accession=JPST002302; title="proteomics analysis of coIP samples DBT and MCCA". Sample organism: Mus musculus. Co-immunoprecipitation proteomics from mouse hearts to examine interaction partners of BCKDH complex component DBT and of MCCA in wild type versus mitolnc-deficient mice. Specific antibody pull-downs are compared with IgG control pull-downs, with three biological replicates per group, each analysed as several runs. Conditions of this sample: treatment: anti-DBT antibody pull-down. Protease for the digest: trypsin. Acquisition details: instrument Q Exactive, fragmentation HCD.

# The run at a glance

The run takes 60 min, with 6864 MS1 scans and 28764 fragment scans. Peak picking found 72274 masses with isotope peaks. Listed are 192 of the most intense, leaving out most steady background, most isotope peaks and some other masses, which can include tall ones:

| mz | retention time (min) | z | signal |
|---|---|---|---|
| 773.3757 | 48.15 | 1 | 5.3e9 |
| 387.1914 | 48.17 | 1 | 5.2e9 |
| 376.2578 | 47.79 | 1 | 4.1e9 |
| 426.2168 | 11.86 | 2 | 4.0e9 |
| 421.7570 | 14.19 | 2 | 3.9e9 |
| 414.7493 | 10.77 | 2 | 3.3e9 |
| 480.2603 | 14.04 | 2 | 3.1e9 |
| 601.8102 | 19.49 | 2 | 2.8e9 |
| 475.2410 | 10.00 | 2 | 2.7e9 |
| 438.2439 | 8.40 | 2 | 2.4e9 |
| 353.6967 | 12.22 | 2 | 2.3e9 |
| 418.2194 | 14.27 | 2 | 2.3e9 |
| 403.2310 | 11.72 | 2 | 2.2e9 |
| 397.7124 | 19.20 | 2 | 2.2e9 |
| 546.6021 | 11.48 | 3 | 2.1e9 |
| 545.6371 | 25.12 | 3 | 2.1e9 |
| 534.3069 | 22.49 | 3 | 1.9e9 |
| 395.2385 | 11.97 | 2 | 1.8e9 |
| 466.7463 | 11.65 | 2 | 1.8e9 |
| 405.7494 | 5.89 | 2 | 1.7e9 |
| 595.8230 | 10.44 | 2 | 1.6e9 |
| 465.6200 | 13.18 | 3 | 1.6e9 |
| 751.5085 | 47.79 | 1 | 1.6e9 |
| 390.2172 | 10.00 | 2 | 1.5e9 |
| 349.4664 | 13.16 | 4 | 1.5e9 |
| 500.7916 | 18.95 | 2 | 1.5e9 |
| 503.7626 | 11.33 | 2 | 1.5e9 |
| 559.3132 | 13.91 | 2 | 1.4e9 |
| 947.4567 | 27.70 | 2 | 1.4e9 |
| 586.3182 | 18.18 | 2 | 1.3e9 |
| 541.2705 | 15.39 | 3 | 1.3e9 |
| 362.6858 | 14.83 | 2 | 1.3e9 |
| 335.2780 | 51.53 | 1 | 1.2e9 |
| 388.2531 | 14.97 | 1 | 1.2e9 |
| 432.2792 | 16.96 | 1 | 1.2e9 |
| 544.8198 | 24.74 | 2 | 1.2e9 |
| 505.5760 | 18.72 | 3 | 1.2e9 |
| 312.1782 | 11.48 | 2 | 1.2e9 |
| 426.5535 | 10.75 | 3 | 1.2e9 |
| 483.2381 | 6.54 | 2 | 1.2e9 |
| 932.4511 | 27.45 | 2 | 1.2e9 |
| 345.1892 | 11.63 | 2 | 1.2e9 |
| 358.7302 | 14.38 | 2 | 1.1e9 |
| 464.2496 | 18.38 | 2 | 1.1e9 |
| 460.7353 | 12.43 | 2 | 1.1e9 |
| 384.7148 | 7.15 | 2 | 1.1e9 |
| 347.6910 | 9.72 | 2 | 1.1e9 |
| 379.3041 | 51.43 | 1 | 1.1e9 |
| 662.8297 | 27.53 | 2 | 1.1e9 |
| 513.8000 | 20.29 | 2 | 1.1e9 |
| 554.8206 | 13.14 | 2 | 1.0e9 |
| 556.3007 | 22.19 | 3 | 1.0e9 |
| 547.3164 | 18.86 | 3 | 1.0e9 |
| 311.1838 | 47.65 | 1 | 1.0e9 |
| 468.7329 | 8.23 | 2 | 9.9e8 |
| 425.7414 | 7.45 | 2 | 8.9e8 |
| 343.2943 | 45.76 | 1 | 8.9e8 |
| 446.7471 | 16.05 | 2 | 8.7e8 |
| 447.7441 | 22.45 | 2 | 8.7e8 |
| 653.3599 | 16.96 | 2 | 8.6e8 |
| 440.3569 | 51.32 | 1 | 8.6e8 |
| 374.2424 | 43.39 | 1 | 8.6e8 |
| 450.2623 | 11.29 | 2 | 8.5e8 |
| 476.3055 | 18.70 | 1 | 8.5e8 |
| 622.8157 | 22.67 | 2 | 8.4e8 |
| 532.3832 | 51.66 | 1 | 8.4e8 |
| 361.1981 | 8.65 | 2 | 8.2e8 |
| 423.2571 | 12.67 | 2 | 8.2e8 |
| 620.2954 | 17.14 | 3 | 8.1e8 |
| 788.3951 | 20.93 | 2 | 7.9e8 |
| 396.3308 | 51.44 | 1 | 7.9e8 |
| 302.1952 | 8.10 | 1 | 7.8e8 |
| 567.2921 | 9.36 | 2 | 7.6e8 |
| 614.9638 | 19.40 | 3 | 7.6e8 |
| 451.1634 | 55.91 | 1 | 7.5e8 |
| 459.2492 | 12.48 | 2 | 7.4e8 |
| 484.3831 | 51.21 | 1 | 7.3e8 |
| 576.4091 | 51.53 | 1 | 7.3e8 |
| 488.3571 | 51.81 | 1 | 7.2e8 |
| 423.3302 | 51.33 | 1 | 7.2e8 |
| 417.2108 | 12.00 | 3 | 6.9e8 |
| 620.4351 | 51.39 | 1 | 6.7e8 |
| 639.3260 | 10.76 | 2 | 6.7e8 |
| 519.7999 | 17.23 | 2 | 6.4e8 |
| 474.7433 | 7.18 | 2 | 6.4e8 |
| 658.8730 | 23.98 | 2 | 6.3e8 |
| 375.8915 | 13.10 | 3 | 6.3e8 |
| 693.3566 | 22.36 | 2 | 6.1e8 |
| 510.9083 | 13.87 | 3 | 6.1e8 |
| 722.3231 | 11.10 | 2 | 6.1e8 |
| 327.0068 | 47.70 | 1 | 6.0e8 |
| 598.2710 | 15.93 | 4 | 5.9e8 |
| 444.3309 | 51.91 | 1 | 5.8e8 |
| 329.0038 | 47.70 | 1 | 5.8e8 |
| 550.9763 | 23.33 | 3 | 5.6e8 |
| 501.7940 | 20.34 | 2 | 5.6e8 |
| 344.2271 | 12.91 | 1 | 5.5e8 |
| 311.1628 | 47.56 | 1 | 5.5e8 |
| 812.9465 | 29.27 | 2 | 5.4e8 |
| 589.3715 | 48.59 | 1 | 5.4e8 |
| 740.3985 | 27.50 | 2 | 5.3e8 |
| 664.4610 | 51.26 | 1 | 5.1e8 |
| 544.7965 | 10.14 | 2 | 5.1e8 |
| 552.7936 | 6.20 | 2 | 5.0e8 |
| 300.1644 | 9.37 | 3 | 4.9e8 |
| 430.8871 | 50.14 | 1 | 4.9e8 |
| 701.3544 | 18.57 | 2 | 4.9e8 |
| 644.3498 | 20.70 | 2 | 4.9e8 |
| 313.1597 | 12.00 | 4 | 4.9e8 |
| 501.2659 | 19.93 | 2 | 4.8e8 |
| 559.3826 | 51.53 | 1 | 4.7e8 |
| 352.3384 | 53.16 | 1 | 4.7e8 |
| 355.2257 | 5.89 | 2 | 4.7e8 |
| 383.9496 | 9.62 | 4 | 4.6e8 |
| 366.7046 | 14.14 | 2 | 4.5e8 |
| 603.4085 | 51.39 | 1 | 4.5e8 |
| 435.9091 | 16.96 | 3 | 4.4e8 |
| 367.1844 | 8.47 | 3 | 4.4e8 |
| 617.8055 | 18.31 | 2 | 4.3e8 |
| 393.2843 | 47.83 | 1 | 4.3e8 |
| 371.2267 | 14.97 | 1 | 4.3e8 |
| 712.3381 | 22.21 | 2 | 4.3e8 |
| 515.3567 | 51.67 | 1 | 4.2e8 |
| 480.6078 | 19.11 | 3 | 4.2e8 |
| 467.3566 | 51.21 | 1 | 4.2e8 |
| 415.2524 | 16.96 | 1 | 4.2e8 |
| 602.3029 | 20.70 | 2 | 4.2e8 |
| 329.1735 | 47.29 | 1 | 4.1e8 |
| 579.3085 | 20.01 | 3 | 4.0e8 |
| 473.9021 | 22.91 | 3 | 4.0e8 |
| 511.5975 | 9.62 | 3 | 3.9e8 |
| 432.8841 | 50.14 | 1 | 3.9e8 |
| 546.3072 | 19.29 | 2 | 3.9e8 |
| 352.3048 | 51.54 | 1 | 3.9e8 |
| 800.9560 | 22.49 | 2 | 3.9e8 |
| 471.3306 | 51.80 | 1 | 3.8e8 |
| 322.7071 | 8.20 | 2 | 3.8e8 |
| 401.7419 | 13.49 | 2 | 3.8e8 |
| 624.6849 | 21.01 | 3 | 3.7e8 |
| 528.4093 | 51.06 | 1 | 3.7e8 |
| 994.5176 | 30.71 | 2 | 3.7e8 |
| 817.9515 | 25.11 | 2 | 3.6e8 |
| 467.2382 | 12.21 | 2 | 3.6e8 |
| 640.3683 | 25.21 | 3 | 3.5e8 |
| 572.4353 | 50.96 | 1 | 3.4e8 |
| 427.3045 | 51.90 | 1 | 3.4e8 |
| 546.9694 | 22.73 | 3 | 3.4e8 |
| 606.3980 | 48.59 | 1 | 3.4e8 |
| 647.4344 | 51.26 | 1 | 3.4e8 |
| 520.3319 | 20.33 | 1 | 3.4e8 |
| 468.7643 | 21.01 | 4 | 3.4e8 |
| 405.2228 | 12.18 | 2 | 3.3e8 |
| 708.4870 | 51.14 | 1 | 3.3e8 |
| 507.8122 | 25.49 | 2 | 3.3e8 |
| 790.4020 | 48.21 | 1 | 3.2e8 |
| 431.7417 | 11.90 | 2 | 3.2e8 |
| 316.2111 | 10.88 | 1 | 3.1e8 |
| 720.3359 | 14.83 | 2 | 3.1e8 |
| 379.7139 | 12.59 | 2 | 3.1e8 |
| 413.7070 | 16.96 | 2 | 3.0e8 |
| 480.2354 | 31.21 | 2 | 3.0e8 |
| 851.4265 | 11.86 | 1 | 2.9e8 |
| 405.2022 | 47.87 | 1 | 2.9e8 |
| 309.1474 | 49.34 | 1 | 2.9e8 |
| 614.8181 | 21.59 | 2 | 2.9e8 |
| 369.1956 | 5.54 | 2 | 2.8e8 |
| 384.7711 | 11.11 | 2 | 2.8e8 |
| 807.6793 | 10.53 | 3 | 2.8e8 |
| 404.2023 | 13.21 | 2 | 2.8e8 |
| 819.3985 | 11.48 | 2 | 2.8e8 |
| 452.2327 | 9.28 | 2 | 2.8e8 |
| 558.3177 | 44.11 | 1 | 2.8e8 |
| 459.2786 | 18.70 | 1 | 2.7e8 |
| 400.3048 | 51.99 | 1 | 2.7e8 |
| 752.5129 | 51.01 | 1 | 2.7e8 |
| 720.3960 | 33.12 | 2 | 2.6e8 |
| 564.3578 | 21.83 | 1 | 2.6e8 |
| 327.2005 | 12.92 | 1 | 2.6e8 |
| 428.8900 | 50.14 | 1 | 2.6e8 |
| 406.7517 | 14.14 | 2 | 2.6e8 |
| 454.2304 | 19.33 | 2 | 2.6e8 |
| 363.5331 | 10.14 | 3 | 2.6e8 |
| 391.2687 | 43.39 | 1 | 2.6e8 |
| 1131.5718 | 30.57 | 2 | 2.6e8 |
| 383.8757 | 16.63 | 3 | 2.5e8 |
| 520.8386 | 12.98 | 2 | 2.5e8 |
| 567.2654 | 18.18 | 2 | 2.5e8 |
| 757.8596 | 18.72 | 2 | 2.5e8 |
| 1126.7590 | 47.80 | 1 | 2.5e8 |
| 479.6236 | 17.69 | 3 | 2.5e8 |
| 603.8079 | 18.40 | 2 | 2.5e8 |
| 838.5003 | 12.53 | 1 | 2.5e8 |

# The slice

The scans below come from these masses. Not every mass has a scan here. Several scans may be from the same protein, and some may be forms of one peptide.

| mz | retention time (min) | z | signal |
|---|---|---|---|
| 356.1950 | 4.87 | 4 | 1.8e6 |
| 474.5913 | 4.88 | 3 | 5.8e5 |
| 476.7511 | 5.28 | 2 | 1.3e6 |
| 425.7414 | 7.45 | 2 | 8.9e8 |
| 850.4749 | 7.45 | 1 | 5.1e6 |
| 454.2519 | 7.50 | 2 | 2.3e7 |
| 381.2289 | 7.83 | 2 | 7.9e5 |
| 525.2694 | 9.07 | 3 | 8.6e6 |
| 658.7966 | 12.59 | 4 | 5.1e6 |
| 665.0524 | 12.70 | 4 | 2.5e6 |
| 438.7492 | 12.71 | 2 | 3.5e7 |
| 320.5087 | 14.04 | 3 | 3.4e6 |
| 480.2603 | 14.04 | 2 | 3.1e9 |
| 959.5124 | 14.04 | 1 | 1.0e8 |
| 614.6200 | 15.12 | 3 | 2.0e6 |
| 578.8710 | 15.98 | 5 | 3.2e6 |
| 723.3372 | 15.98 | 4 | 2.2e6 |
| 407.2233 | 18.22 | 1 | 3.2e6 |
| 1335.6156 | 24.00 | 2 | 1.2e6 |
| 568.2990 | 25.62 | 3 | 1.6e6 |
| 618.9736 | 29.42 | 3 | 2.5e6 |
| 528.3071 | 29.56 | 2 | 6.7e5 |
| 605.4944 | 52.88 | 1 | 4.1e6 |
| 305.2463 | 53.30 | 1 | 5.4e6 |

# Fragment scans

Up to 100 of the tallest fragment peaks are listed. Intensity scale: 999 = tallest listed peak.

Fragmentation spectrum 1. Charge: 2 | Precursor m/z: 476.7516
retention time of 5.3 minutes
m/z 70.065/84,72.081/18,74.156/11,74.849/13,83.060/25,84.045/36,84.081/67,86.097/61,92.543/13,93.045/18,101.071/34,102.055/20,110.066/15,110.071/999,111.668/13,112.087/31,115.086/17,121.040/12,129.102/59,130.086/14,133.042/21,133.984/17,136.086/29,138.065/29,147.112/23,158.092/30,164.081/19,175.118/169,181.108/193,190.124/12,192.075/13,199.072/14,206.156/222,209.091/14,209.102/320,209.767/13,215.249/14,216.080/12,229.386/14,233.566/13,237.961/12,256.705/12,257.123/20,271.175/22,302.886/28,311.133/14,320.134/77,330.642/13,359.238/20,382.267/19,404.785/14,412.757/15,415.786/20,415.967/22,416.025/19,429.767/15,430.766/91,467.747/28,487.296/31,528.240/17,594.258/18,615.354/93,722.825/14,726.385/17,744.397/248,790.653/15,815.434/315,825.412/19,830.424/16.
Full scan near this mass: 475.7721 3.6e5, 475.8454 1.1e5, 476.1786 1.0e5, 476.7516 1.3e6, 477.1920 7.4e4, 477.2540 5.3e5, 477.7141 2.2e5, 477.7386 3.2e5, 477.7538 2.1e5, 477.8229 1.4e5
Sequence: HAEQQALR (0.99)
Source protein: Histone-arginine methyltransferase CARM1 (Carm1, Q9WVG6)
Peaks accounted for:
mz,ion
175.12,y1
359.24,y3
487.30,y4
615.35,y5
744.40,y6
815.43,y7
209.10,b2
594.26,b5
158.09,y1-NH3
271.18,y2-NH3
726.39,y6-H2O
320.13,b3-H2O
181.11,a2
467.75,p-H2O++
257.12,internal QQ
84.05,imm(E-H2O)
86.10,imm(L/I)
101.07,imm(Q)
102.06,imm(E)
110.07,imm(H)
112.09,imm(R-NH3)

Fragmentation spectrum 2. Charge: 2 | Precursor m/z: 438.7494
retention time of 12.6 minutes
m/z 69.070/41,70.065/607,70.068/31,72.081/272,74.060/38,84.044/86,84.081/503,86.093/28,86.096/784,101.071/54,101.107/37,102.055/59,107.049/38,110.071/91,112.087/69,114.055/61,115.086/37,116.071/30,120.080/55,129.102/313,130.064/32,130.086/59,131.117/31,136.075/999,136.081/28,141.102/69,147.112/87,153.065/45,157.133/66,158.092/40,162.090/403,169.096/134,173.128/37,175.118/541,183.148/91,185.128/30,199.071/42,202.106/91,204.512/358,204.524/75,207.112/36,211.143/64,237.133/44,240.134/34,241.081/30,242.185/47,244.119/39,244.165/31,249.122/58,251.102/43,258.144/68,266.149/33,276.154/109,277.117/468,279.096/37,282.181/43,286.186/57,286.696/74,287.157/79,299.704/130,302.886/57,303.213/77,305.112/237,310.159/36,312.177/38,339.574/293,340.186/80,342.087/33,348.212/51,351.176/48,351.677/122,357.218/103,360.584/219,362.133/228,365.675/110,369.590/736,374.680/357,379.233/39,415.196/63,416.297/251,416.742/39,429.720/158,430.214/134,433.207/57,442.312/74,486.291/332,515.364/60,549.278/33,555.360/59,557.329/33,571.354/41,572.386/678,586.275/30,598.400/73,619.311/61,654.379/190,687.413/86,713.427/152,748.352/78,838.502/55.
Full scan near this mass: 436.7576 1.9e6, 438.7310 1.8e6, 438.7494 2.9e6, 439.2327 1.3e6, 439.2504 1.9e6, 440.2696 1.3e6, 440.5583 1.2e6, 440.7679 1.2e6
Sequence: (+26.02)-YDGVIKR (0.50)
Source protein: Lipoamide acyltransferase component of branched-chain alpha-keto acid dehydrogenase complex, mitochondrial (Dbt, P53395), if the peptide is right
Peaks accounted for:
mz,ion
175.12,y1
303.21,y2
416.30,y3
515.36,y4
572.39,y5
286.70,y5++
687.41,y6
305.11,b2
362.13,b3
158.09,y1-NH3
286.19,y2-NH3
555.36,y5-NH3
162.09,a1
277.12,a2
72.08,imm(V)
84.08,imm(K-NH3)
86.10,imm(L/I)
101.11,imm(K)
112.09,imm(R-NH3)
136.08,imm(Y)

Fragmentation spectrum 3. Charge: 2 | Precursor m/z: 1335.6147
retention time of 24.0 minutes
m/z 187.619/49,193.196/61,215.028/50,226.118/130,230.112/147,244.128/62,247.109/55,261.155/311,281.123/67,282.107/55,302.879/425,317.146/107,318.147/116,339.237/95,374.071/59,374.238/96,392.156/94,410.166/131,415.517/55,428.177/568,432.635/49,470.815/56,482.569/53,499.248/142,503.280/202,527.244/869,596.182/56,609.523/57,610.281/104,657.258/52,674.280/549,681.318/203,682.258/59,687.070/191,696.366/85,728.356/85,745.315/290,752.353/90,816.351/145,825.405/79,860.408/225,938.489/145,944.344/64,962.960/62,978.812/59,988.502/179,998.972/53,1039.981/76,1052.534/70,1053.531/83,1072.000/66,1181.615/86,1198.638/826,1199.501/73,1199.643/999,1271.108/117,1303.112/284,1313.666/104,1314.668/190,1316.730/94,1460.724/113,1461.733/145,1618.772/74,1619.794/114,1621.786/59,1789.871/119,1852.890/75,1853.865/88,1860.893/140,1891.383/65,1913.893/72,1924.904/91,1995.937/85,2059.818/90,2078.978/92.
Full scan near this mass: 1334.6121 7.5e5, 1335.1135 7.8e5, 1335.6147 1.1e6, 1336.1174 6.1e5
Sequence: no peptide assigned

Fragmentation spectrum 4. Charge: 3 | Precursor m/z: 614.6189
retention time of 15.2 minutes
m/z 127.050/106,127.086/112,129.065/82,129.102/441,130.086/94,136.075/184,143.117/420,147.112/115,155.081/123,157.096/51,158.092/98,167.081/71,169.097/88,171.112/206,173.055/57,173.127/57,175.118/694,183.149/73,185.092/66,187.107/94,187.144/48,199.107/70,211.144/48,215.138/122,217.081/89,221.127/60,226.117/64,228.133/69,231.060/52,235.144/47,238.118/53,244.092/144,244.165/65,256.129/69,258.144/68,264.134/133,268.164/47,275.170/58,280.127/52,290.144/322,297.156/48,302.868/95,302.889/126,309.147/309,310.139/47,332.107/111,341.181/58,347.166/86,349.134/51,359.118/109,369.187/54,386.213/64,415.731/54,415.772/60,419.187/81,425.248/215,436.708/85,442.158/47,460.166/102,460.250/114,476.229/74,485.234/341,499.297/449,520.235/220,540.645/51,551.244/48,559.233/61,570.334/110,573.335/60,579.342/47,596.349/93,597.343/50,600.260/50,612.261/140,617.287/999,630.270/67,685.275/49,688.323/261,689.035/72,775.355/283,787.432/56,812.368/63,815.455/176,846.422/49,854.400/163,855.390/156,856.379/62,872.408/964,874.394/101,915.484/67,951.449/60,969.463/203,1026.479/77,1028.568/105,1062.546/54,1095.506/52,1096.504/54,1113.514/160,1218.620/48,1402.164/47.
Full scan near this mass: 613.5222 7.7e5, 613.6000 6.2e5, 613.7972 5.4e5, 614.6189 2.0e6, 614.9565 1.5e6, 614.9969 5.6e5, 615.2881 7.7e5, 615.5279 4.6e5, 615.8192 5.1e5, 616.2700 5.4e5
Sequence: GLTDDQVSGPPSAPTEDR (0.99)
Source protein: TFG protein (Tfg, Q9Z1A1)
Peaks accounted for:
mz,ion
175.12,y1
290.14,y2
419.19,y3
520.24,y4
617.29,y5
309.15,y5++
688.32,y6
775.36,y7
872.41,y8
436.71,y8++
969.46,y9
485.23,y9++
1026.48,y10
1113.51,y11
171.11,b2
630.27,b6
158.09,y1-NH3
600.26,y5-NH3
854.40,y8-H2O
951.45,y9-H2O
476.23,y9-H2O++
1095.51,y11-H2O
612.26,b6-H2O
143.12,a2
244.17,a3
127.09,internal GP-CO
155.08,internal GP
157.10,internal PS-CO
167.08,internal PS-H2O
169.10,internal AP
185.09,internal PS
187.11,internal VS
187.14,internal LT-CO
199.11,internal PT
215.14,internal LT
217.08,internal TD
228.13,internal QV
231.06,internal DD
238.12,internal PSA-H2O
244.09,internal DQ
256.13,internal PSA
332.11,internal TDD
341.18,internal VSGP
359.12,internal DDQ
460.17,internal TDDQ
1096.50,y11-H2O isotope

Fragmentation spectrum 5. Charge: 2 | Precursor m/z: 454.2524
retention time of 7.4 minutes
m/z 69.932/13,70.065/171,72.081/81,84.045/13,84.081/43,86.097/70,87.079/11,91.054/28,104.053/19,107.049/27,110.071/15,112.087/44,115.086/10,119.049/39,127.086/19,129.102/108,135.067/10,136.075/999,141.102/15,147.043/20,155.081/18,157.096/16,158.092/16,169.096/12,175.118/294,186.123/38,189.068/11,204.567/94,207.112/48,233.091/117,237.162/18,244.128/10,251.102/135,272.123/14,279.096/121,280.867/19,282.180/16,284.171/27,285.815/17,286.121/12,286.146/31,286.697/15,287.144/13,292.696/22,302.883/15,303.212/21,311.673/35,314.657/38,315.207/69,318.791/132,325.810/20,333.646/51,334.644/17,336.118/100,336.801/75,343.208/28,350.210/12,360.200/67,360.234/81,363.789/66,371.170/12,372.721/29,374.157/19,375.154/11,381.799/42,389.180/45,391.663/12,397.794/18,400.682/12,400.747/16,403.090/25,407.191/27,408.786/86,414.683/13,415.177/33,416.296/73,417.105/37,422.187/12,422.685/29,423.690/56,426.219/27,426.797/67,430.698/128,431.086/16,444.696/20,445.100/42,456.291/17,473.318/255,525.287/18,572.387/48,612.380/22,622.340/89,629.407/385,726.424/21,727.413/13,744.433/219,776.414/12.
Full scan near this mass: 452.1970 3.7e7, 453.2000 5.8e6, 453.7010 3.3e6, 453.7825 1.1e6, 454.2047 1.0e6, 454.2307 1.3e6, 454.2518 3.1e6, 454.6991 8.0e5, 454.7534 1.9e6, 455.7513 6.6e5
Sequence: YDGVIK(+57.02)R (0.75)
Source protein: Lipoamide acyltransferase component of branched-chain alpha-keto acid dehydrogenase complex, mitochondrial (Dbt, P53395), if the peptide is right
Peaks accounted for:
mz,ion
175.12,y1
360.23,y2
473.32,y3
572.39,y4
286.70,y4++
629.41,y5
315.21,y5++
744.43,y6
372.72,y6++
279.10,b2
336.12,b3
158.09,y1-NH3
343.21,y2-NH3
456.29,y3-NH3
612.38,y5-NH3
726.42,y6-H2O
727.41,y6-NH3
251.10,a2
129.10,internal GV-CO
157.10,internal GV
272.12,internal DGV
72.08,imm(V)
86.10,imm(L/I)
112.09,imm(R-NH3)
136.08,imm(Y)

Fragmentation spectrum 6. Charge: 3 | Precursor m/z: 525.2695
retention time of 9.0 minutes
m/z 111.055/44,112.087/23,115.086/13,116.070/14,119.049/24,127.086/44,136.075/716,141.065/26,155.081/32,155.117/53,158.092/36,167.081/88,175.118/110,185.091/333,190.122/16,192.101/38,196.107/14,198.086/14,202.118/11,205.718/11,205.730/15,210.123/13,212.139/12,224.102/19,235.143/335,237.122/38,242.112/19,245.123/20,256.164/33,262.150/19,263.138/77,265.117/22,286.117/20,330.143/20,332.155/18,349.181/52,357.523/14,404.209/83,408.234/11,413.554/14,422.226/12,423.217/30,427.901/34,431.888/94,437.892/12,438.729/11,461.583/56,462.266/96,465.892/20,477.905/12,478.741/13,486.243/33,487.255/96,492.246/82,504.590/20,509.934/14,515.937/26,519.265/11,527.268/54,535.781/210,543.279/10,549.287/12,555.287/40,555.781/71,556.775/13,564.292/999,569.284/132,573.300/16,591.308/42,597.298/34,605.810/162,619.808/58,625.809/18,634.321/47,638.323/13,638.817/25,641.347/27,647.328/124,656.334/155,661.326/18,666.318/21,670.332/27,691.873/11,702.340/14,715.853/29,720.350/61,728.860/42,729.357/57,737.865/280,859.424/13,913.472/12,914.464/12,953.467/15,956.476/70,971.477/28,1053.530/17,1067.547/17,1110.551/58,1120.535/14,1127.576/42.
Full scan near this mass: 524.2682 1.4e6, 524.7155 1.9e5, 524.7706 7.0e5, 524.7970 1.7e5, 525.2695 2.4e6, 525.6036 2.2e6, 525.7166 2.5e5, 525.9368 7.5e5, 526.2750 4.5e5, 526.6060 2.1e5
Sequence: no confident match

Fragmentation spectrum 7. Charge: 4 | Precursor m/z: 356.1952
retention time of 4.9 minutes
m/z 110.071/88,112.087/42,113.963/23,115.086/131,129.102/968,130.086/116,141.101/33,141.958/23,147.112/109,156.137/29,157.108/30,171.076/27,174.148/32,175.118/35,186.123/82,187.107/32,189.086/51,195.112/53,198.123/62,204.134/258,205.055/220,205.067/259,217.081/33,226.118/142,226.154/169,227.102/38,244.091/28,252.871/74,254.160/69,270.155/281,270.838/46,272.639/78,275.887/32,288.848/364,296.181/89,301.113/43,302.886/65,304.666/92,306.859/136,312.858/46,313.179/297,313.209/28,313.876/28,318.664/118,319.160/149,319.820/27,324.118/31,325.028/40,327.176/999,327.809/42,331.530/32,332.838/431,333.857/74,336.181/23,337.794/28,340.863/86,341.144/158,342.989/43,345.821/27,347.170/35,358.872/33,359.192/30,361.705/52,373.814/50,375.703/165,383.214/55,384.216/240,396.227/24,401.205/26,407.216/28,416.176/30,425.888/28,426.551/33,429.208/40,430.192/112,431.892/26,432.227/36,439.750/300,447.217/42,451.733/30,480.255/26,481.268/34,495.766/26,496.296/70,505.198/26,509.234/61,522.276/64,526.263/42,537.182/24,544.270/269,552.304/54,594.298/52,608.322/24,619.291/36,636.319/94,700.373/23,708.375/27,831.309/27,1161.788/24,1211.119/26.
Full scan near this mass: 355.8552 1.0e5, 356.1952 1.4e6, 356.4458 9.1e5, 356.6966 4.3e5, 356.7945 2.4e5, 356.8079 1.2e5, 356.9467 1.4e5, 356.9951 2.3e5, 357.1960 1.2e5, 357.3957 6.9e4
Sequence: RRPENPKPQDGK (0.99)
Source protein: Y-box-binding protein 1 (Ybx1, P62960)
Peaks accounted for:
mz,ion
147.11,y1
204.13,y2
319.16,y3
447.22,y4
544.27,y5
272.64,y5++
313.21,b2
157.11,b2++
270.16,b4++
327.18,b5++
375.70,b6++
439.75,b7++
552.30,b9++
425.89,b11+++
129.10,y1-H2O
130.09,y1-NH3
186.12,y2-H2O
187.11,y2-NH3
429.21,y4-H2O
430.19,y4-NH3
526.26,y5-H2O
296.18,b2-NH3
522.28,b4-NH3
636.32,b5-NH3
318.66,b5-NH3++
301.11,internal QDG
341.14,internal PEN
112.09,imm(R-NH3)

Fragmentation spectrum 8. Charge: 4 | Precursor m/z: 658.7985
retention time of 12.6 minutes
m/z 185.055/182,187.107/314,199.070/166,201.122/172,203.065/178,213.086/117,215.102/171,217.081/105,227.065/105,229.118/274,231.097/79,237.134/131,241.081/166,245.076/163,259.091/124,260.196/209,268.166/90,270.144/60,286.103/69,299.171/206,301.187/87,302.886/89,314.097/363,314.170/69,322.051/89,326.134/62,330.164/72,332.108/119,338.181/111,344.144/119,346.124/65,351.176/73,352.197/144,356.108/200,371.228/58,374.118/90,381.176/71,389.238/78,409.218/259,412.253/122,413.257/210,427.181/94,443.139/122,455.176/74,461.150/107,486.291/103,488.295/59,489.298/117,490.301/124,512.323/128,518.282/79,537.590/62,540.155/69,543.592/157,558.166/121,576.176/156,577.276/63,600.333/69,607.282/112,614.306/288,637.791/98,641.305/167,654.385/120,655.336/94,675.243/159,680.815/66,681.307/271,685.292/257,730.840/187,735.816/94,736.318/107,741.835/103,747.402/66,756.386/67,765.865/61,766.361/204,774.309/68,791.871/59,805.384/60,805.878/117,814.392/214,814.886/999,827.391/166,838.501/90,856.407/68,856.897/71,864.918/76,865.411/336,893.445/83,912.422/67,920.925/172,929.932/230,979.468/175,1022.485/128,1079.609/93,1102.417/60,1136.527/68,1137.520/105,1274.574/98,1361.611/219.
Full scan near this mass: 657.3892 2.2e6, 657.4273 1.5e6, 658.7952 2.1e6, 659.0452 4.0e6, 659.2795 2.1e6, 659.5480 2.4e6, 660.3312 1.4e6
Sequence: DSEEDVVETPAVSHDEHTHQ(+0.98)EIK (0.99)
Source protein: Lipoamide acyltransferase component of branched-chain alpha-keto acid dehydrogenase complex, mitochondrial (Dbt, P53395)
Peaks accounted for:
mz,ion
260.20,y2
389.24,y3
518.28,y4
655.34,y5
756.39,y6
893.45,y7
1022.49,y8
1137.52,y9
1274.57,y10
637.79,y10++
1361.61,y11
681.31,y11++
730.84,y12++
766.36,y13++
814.89,y14++
543.59,y14+++
865.41,y15++
577.28,y15+++
929.93,y16++
979.47,y17++
203.07,b2
332.11,b3
461.15,b4
576.18,b5
675.24,b6
774.31,b7
371.23,y3-H2O
805.88,y14-H2O++
856.41,y15-H2O++
856.90,y15-NH3++
920.93,y16-H2O++
185.06,b2-H2O
314.10,b3-H2O
443.14,b4-H2O
558.17,b5-H2O
187.11,internal VS
199.07,internal SE-H2O
201.12,internal VE-CO
213.09,internal ET-H2O
215.10,internal DV
217.08,internal SE
227.07,internal ED-H2O
229.12,internal VE
231.10,internal ET
241.08,internal EE-H2O
245.08,internal ED
259.09,internal EE
268.17,internal PAV
270.14,internal TPA
314.17,internal DVV
326.13,internal EDV-H2O
330.16,internal VET
344.14,internal EDV
346.12,internal SEE
356.11,internal EED-H2O
374.12,internal EED
607.28,internal PAVSHD

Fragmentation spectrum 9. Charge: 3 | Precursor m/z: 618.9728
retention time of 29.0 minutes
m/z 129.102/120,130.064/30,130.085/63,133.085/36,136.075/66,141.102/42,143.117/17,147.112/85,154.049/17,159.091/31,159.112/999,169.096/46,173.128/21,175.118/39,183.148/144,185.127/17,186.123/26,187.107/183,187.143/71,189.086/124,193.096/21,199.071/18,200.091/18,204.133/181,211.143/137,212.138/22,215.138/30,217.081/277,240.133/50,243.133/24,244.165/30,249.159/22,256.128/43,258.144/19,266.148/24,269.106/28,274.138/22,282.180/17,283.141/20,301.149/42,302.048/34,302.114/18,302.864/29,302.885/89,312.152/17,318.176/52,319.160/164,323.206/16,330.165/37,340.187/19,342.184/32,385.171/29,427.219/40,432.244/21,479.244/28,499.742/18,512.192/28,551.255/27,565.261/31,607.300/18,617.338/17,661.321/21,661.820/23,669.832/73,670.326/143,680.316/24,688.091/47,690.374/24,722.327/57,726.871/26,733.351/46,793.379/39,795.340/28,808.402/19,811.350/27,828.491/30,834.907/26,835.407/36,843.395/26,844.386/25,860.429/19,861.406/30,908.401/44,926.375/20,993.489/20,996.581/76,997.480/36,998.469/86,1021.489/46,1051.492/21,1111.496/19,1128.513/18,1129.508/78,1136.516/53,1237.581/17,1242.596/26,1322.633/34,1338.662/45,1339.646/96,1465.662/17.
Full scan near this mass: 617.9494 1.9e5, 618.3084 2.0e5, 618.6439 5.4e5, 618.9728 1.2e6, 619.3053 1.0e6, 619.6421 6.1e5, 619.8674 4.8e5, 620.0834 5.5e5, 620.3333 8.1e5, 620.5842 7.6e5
Sequence: SVSELPIMHQDWLN(+0.98)GK (0.98)
Source protein: Igh protein (Igh, I6L985)
Peaks accounted for:
mz,ion
147.11,y1
204.13,y2
319.16,y3
432.24,y4
733.35,y6
861.41,y7
998.47,y8
499.74,y8++
1129.51,y9
565.26,y9++
1242.60,y10
1339.65,y11
670.33,y11++
726.87,y12++
834.91,y14++
187.11,b2
274.14,b3
1237.58,b11
129.10,y1-H2O
130.09,y1-NH3
186.12,y2-H2O
301.15,y5-NH3++
843.40,y7-H2O
844.39,y7-NH3
1111.50,y9-H2O
1322.63,y11-NH3
661.32,y11-H2O++
661.82,y11-NH3++
169.10,b2-H2O
256.13,b3-H2O
385.17,b4-H2O
159.11,a2
183.15,internal LP-CO
189.09,internal SE-CO
199.07,internal SE-H2O
211.14,internal LP
215.14,internal EL-CO
217.08,internal SE
243.13,internal EL
269.11,internal MH
302.11,internal DW
330.17,internal SEL
340.19,internal ELP
342.18,internal PIM
427.22,internal SELP
479.24,internal PIMH
512.19,internal MHQD
607.30,internal PIMHQ
722.33,internal PIMHQD
159.09,imm(W)
835.41,y14++ isotope

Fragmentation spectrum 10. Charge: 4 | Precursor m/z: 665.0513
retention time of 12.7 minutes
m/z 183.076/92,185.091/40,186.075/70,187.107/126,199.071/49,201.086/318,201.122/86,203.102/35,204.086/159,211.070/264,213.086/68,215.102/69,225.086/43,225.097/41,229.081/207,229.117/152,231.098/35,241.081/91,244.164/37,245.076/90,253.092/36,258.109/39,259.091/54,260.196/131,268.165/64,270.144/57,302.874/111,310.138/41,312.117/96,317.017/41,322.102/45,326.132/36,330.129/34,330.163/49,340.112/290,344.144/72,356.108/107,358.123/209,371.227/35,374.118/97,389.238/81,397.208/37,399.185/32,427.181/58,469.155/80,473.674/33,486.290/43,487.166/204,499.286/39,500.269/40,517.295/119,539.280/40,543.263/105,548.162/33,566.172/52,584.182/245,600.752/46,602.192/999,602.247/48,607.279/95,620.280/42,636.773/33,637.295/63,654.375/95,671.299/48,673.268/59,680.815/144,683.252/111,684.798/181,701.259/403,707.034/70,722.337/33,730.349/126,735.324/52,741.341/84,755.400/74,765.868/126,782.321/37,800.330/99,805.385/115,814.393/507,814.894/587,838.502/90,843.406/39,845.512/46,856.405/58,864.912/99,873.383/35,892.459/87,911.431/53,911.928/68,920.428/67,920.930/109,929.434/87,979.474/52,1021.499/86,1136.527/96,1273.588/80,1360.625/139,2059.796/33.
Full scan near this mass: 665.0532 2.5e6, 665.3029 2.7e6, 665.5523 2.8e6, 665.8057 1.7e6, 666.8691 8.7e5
Sequence: (+26.02)-DSEEDVVETPAVSHDEHTHQEIK (0.90)
Source protein: Lipoamide acyltransferase component of branched-chain alpha-keto acid dehydrogenase complex, mitochondrial (Dbt, P53395)
Peaks accounted for:
mz,ion
260.20,y2
389.24,y3
517.30,y4
755.40,y6
892.46,y7
1021.50,y8
1136.53,y9
1273.59,y10
637.30,y10++
1360.63,y11
680.82,y11++
730.35,y12++
765.87,y13++
814.39,y14++
543.26,y14+++
864.91,y15++
929.43,y16++
229.08,b2
358.12,b3
487.17,b4
602.19,b5
701.26,b6
800.33,b7
371.23,y3-H2O
499.29,y4-H2O
500.27,y4-NH3
805.39,y14-H2O++
856.41,y15-NH3++
920.43,y16-H2O++
920.93,y16-NH3++
211.07,b2-H2O
340.11,b3-H2O
469.16,b4-H2O
584.18,b5-H2O
683.25,b6-H2O
782.32,b7-H2O
201.09,a2
330.13,a3
673.27,a6
187.11,internal VS
201.12,internal VE-CO
203.10,internal ET-CO
213.09,internal ET-H2O
215.10,internal DV
225.10,internal SH
229.12,internal VE
231.10,internal ET
241.08,internal EE-H2O
245.08,internal ED
253.09,internal HD
258.11,internal QE
259.09,internal EE
268.17,internal PAV
270.14,internal TPA
326.13,internal EDV-H2O
330.16,internal VET
344.14,internal EDV
356.11,internal EED-H2O
374.12,internal EED
399.19,internal ETPA
607.28,internal PAVSHD
814.89,y14++ isotope

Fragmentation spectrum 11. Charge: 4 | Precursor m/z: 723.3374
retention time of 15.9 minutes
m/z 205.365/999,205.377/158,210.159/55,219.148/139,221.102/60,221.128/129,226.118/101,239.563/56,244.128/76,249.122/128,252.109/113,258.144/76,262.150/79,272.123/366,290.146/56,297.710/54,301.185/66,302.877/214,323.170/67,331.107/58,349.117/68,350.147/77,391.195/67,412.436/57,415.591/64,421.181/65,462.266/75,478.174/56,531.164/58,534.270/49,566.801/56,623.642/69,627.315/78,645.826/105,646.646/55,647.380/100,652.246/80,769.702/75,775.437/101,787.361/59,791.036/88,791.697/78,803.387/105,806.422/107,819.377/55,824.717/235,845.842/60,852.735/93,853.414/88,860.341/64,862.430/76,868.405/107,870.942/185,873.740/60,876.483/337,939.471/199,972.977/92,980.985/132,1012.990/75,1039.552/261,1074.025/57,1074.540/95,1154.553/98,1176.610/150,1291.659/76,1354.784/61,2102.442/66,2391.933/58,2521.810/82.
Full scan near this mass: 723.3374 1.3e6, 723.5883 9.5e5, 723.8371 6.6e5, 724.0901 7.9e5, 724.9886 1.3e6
Sequence: GDVFTC(+57.02)SVM(+15.99)HEALHNHYTQK(+57.02)SISR (0.90)
Peaks accounted for:
mz,ion
262.15,y2
462.27,y4
647.38,y5
775.44,y6
876.48,y7
1039.55,y8
1176.61,y9
645.83,y10++
806.42,y13++
870.94,y14++
939.47,y15++
1012.99,y16++
791.04,y19+++
824.72,y20+++
873.74,y21+++
272.12,b3
862.43,y14-NH3++
980.99,y16-CH4SO++
244.13,a3
331.11,internal TC(+57.02)S-H2O
349.12,internal TC(+57.02)S

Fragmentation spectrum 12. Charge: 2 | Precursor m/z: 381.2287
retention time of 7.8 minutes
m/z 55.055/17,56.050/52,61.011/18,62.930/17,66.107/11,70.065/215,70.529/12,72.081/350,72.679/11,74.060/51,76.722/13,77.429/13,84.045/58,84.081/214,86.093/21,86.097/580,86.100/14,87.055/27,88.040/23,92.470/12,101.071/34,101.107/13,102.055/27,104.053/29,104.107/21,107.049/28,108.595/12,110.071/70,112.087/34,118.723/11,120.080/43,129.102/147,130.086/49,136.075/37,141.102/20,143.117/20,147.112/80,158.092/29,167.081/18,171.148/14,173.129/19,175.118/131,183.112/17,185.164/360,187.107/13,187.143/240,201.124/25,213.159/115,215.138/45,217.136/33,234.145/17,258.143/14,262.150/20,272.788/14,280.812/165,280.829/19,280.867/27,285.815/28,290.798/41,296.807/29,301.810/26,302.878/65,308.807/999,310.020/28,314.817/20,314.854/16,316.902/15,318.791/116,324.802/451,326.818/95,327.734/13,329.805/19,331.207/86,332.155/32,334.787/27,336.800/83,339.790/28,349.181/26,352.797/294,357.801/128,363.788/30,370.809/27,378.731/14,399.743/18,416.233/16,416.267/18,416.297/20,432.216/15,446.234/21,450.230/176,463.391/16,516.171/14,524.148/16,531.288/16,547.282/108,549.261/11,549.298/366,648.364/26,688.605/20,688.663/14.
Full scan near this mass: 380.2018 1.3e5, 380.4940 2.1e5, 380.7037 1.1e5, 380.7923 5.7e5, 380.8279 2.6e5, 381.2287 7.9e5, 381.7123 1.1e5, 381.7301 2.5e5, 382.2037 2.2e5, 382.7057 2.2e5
Sequence: LVVTSSR (0.95)
Source protein: WD repeat-containing protein 37 (Wdr37, Q8CBE3)
Peaks accounted for:
mz,ion
175.12,y1
262.15,y2
349.18,y3
450.23,y4
549.30,y5
648.36,y6
213.16,b2
158.09,y1-NH3
332.16,y3-NH3
432.22,y4-H2O
531.29,y5-H2O
185.16,a2
72.08,imm(V)
74.06,imm(T)
86.10,imm(L/I)
112.09,imm(R-NH3)

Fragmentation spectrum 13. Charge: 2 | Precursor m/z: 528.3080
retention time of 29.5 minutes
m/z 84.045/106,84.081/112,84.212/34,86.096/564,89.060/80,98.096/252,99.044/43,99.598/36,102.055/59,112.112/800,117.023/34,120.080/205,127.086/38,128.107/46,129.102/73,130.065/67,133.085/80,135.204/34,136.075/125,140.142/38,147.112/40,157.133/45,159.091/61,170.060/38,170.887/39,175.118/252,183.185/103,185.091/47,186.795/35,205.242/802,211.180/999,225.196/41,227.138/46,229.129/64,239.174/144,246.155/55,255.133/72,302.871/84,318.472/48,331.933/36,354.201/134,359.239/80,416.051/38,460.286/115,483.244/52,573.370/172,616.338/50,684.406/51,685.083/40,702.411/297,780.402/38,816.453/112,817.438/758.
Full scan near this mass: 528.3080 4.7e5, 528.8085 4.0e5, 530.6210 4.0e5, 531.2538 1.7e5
Sequence: (+26.02)-VLDELTLAR (0.85)
Source protein: Keratin, type I cytoskeletal 14 (KRT14, P02533, Homo sapiens) (or a close relative), a common contaminant
Peaks accounted for:
mz,ion
175.12,y1
246.16,y2
359.24,y3
460.29,y4
573.37,y5
702.41,y6
817.44,y7
239.17,b2
354.20,b3
483.24,b4
229.13,y2-NH3
684.41,y6-H2O
98.10,a1
211.18,a2
84.05,imm(E-H2O)
86.10,imm(L/I)
102.06,imm(E)

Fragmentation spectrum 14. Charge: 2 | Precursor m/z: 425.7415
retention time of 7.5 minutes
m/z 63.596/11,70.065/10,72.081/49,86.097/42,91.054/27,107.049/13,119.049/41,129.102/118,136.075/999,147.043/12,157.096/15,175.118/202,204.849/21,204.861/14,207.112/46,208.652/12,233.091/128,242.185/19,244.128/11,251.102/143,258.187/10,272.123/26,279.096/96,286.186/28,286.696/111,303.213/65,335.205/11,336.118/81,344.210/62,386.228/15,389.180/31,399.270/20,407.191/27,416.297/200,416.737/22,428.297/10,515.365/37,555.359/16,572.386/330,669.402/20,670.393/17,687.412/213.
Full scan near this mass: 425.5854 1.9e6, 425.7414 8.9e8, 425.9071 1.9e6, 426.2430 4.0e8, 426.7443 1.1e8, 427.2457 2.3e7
Sequence: YDGVIKR (0.99)
Source protein: Lipoamide acyltransferase component of branched-chain alpha-keto acid dehydrogenase complex, mitochondrial (Dbt, P53395)
Peaks accounted for:
mz,ion
175.12,y1
303.21,y2
416.30,y3
515.37,y4
258.19,y4++
572.39,y5
286.70,y5++
687.41,y6
344.21,y6++
279.10,b2
336.12,b3
286.19,y2-NH3
399.27,y3-NH3
555.36,y5-NH3
669.40,y6-H2O
335.21,y6-H2O++
251.10,a2
416.74,p-H2O++
129.10,internal GV-CO
157.10,internal GV
242.19,internal IK
272.12,internal DGV
72.08,imm(V)
86.10,imm(L/I)
136.08,imm(Y)

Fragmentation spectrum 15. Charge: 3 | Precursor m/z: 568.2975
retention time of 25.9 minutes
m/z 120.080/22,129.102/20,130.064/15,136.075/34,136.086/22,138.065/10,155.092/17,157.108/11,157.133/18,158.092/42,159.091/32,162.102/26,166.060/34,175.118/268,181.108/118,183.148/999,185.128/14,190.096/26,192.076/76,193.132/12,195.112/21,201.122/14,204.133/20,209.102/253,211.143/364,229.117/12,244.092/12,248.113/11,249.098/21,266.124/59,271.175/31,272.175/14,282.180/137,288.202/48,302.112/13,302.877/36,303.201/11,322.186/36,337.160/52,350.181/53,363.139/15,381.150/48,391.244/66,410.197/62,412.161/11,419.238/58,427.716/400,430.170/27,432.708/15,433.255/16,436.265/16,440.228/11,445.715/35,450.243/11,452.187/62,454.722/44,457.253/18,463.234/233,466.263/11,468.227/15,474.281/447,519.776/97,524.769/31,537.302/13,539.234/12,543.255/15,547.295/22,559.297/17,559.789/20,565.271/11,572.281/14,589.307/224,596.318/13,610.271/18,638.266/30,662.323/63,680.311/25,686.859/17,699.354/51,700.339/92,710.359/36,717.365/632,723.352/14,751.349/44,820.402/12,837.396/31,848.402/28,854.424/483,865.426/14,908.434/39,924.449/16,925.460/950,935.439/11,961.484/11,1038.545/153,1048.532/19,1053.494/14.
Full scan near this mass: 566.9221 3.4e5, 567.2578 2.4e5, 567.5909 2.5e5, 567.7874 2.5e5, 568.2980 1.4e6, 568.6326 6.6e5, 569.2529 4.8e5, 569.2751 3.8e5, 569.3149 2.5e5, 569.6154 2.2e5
Sequence: not identified

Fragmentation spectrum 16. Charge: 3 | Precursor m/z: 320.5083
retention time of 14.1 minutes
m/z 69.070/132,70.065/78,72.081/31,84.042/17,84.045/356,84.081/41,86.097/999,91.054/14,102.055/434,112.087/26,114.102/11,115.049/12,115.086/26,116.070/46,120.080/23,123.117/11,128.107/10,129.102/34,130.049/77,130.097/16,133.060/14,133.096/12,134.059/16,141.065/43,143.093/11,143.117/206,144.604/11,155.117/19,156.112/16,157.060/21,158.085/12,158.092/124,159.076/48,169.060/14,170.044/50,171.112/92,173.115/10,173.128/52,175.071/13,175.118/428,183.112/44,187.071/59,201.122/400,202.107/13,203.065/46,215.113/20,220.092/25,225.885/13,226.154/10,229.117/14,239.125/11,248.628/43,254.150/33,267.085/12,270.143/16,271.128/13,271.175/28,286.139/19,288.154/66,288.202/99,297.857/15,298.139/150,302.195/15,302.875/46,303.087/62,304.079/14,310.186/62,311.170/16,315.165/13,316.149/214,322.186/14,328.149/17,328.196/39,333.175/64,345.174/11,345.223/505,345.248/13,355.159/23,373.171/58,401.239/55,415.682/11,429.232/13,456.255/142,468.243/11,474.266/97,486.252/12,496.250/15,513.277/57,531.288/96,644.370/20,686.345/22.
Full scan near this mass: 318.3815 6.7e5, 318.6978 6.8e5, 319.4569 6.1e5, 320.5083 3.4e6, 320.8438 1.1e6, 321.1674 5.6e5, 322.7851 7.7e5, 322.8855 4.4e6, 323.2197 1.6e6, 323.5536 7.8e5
Sequence: LSDIGEGIR (0.99)
Source protein: Lipoamide acyltransferase component of branched-chain alpha-keto acid dehydrogenase complex, mitochondrial (Dbt, P53395)
Peaks accounted for:
mz,ion
175.12,y1
288.20,y2
144.60,y2++
345.22,y3
173.12,y3++
474.27,y4
531.29,y5
644.37,y6
201.12,b2
316.15,b3
429.23,b4
486.25,b5
158.09,y1-NH3
271.18,y2-NH3
328.20,y3-NH3
456.26,y4-H2O
513.28,y5-H2O
183.11,b2-H2O
298.14,b3-H2O
468.24,b5-H2O
173.13,a2
288.15,a3
401.24,a4
143.12,internal IG-CO
159.08,internal GE-CO
169.06,internal GE-H2O
171.11,internal IG
175.07,internal SD-CO
187.07,internal GE
203.07,internal SD
229.12,internal DI
286.14,internal DIG
373.17,internal SDIG
84.05,imm(E-H2O)
86.10,imm(L/I)
102.06,imm(E)
112.09,imm(R-NH3)

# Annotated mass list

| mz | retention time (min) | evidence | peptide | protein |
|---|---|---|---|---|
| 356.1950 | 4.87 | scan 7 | RRPENPKPQDGK | Ybx1 |
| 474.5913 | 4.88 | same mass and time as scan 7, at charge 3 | RRPENPKPQDGK | Ybx1 |
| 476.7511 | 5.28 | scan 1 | HAEQQALR | Carm1 |
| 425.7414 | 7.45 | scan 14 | YDGVIKR | Dbt |
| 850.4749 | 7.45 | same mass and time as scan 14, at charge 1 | YDGVIKR | Dbt |
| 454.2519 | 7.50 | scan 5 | YDGVIK(+57.02)R (uncertain) | Dbt, if the peptide is right |
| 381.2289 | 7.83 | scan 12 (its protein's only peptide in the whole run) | LVVTSSR | Wdr37 (rests on one peptide) |
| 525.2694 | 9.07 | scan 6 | no label | - |
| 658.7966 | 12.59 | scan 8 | DSEEDVVETPAVSHDEHTHQ(+0.98)EIK | Dbt |
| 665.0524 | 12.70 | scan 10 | (+26.02)-DSEEDVVETPAVSHDEHTHQEIK | Dbt |
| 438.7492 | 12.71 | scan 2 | (+26.02)-YDGVIKR (uncertain) | Dbt, if the peptide is right |
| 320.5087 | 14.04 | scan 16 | LSDIGEGIR | Dbt |
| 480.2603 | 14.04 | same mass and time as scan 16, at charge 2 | LSDIGEGIR | Dbt |
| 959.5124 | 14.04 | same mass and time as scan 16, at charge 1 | LSDIGEGIR | Dbt |
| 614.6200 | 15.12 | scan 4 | GLTDDQVSGPPSAPTEDR | Tfg |
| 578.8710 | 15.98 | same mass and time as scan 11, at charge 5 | GDVFTC(+57.02)SVM(+15.99)HEALHNHYTQK(+57.02)SISR | - |
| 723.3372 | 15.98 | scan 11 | GDVFTC(+57.02)SVM(+15.99)HEALHNHYTQK(+57.02)SISR | - |
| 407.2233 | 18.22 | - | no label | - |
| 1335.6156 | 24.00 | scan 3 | no label | - |
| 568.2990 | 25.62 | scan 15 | no label | - |
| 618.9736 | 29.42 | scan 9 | SVSELPIMHQDWLN(+0.98)GK | Igh |
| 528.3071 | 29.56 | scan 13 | (+26.02)-VLDELTLAR | KRT14 of Homo sapiens (or a close relative), a contaminant |
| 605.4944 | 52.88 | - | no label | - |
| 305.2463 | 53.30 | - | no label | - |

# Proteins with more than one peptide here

- Scans 8, 10, 14 and 16: 3 peptides of Lipoamide acyltransferase component of branched-chain alpha-keto acid dehydrogenase complex, mitochondrial (Dbt, P53395). These scans cover residues 69-77, 114-120 and 145-167 of its 482 residues. Scans 2 and 5 may belong here too.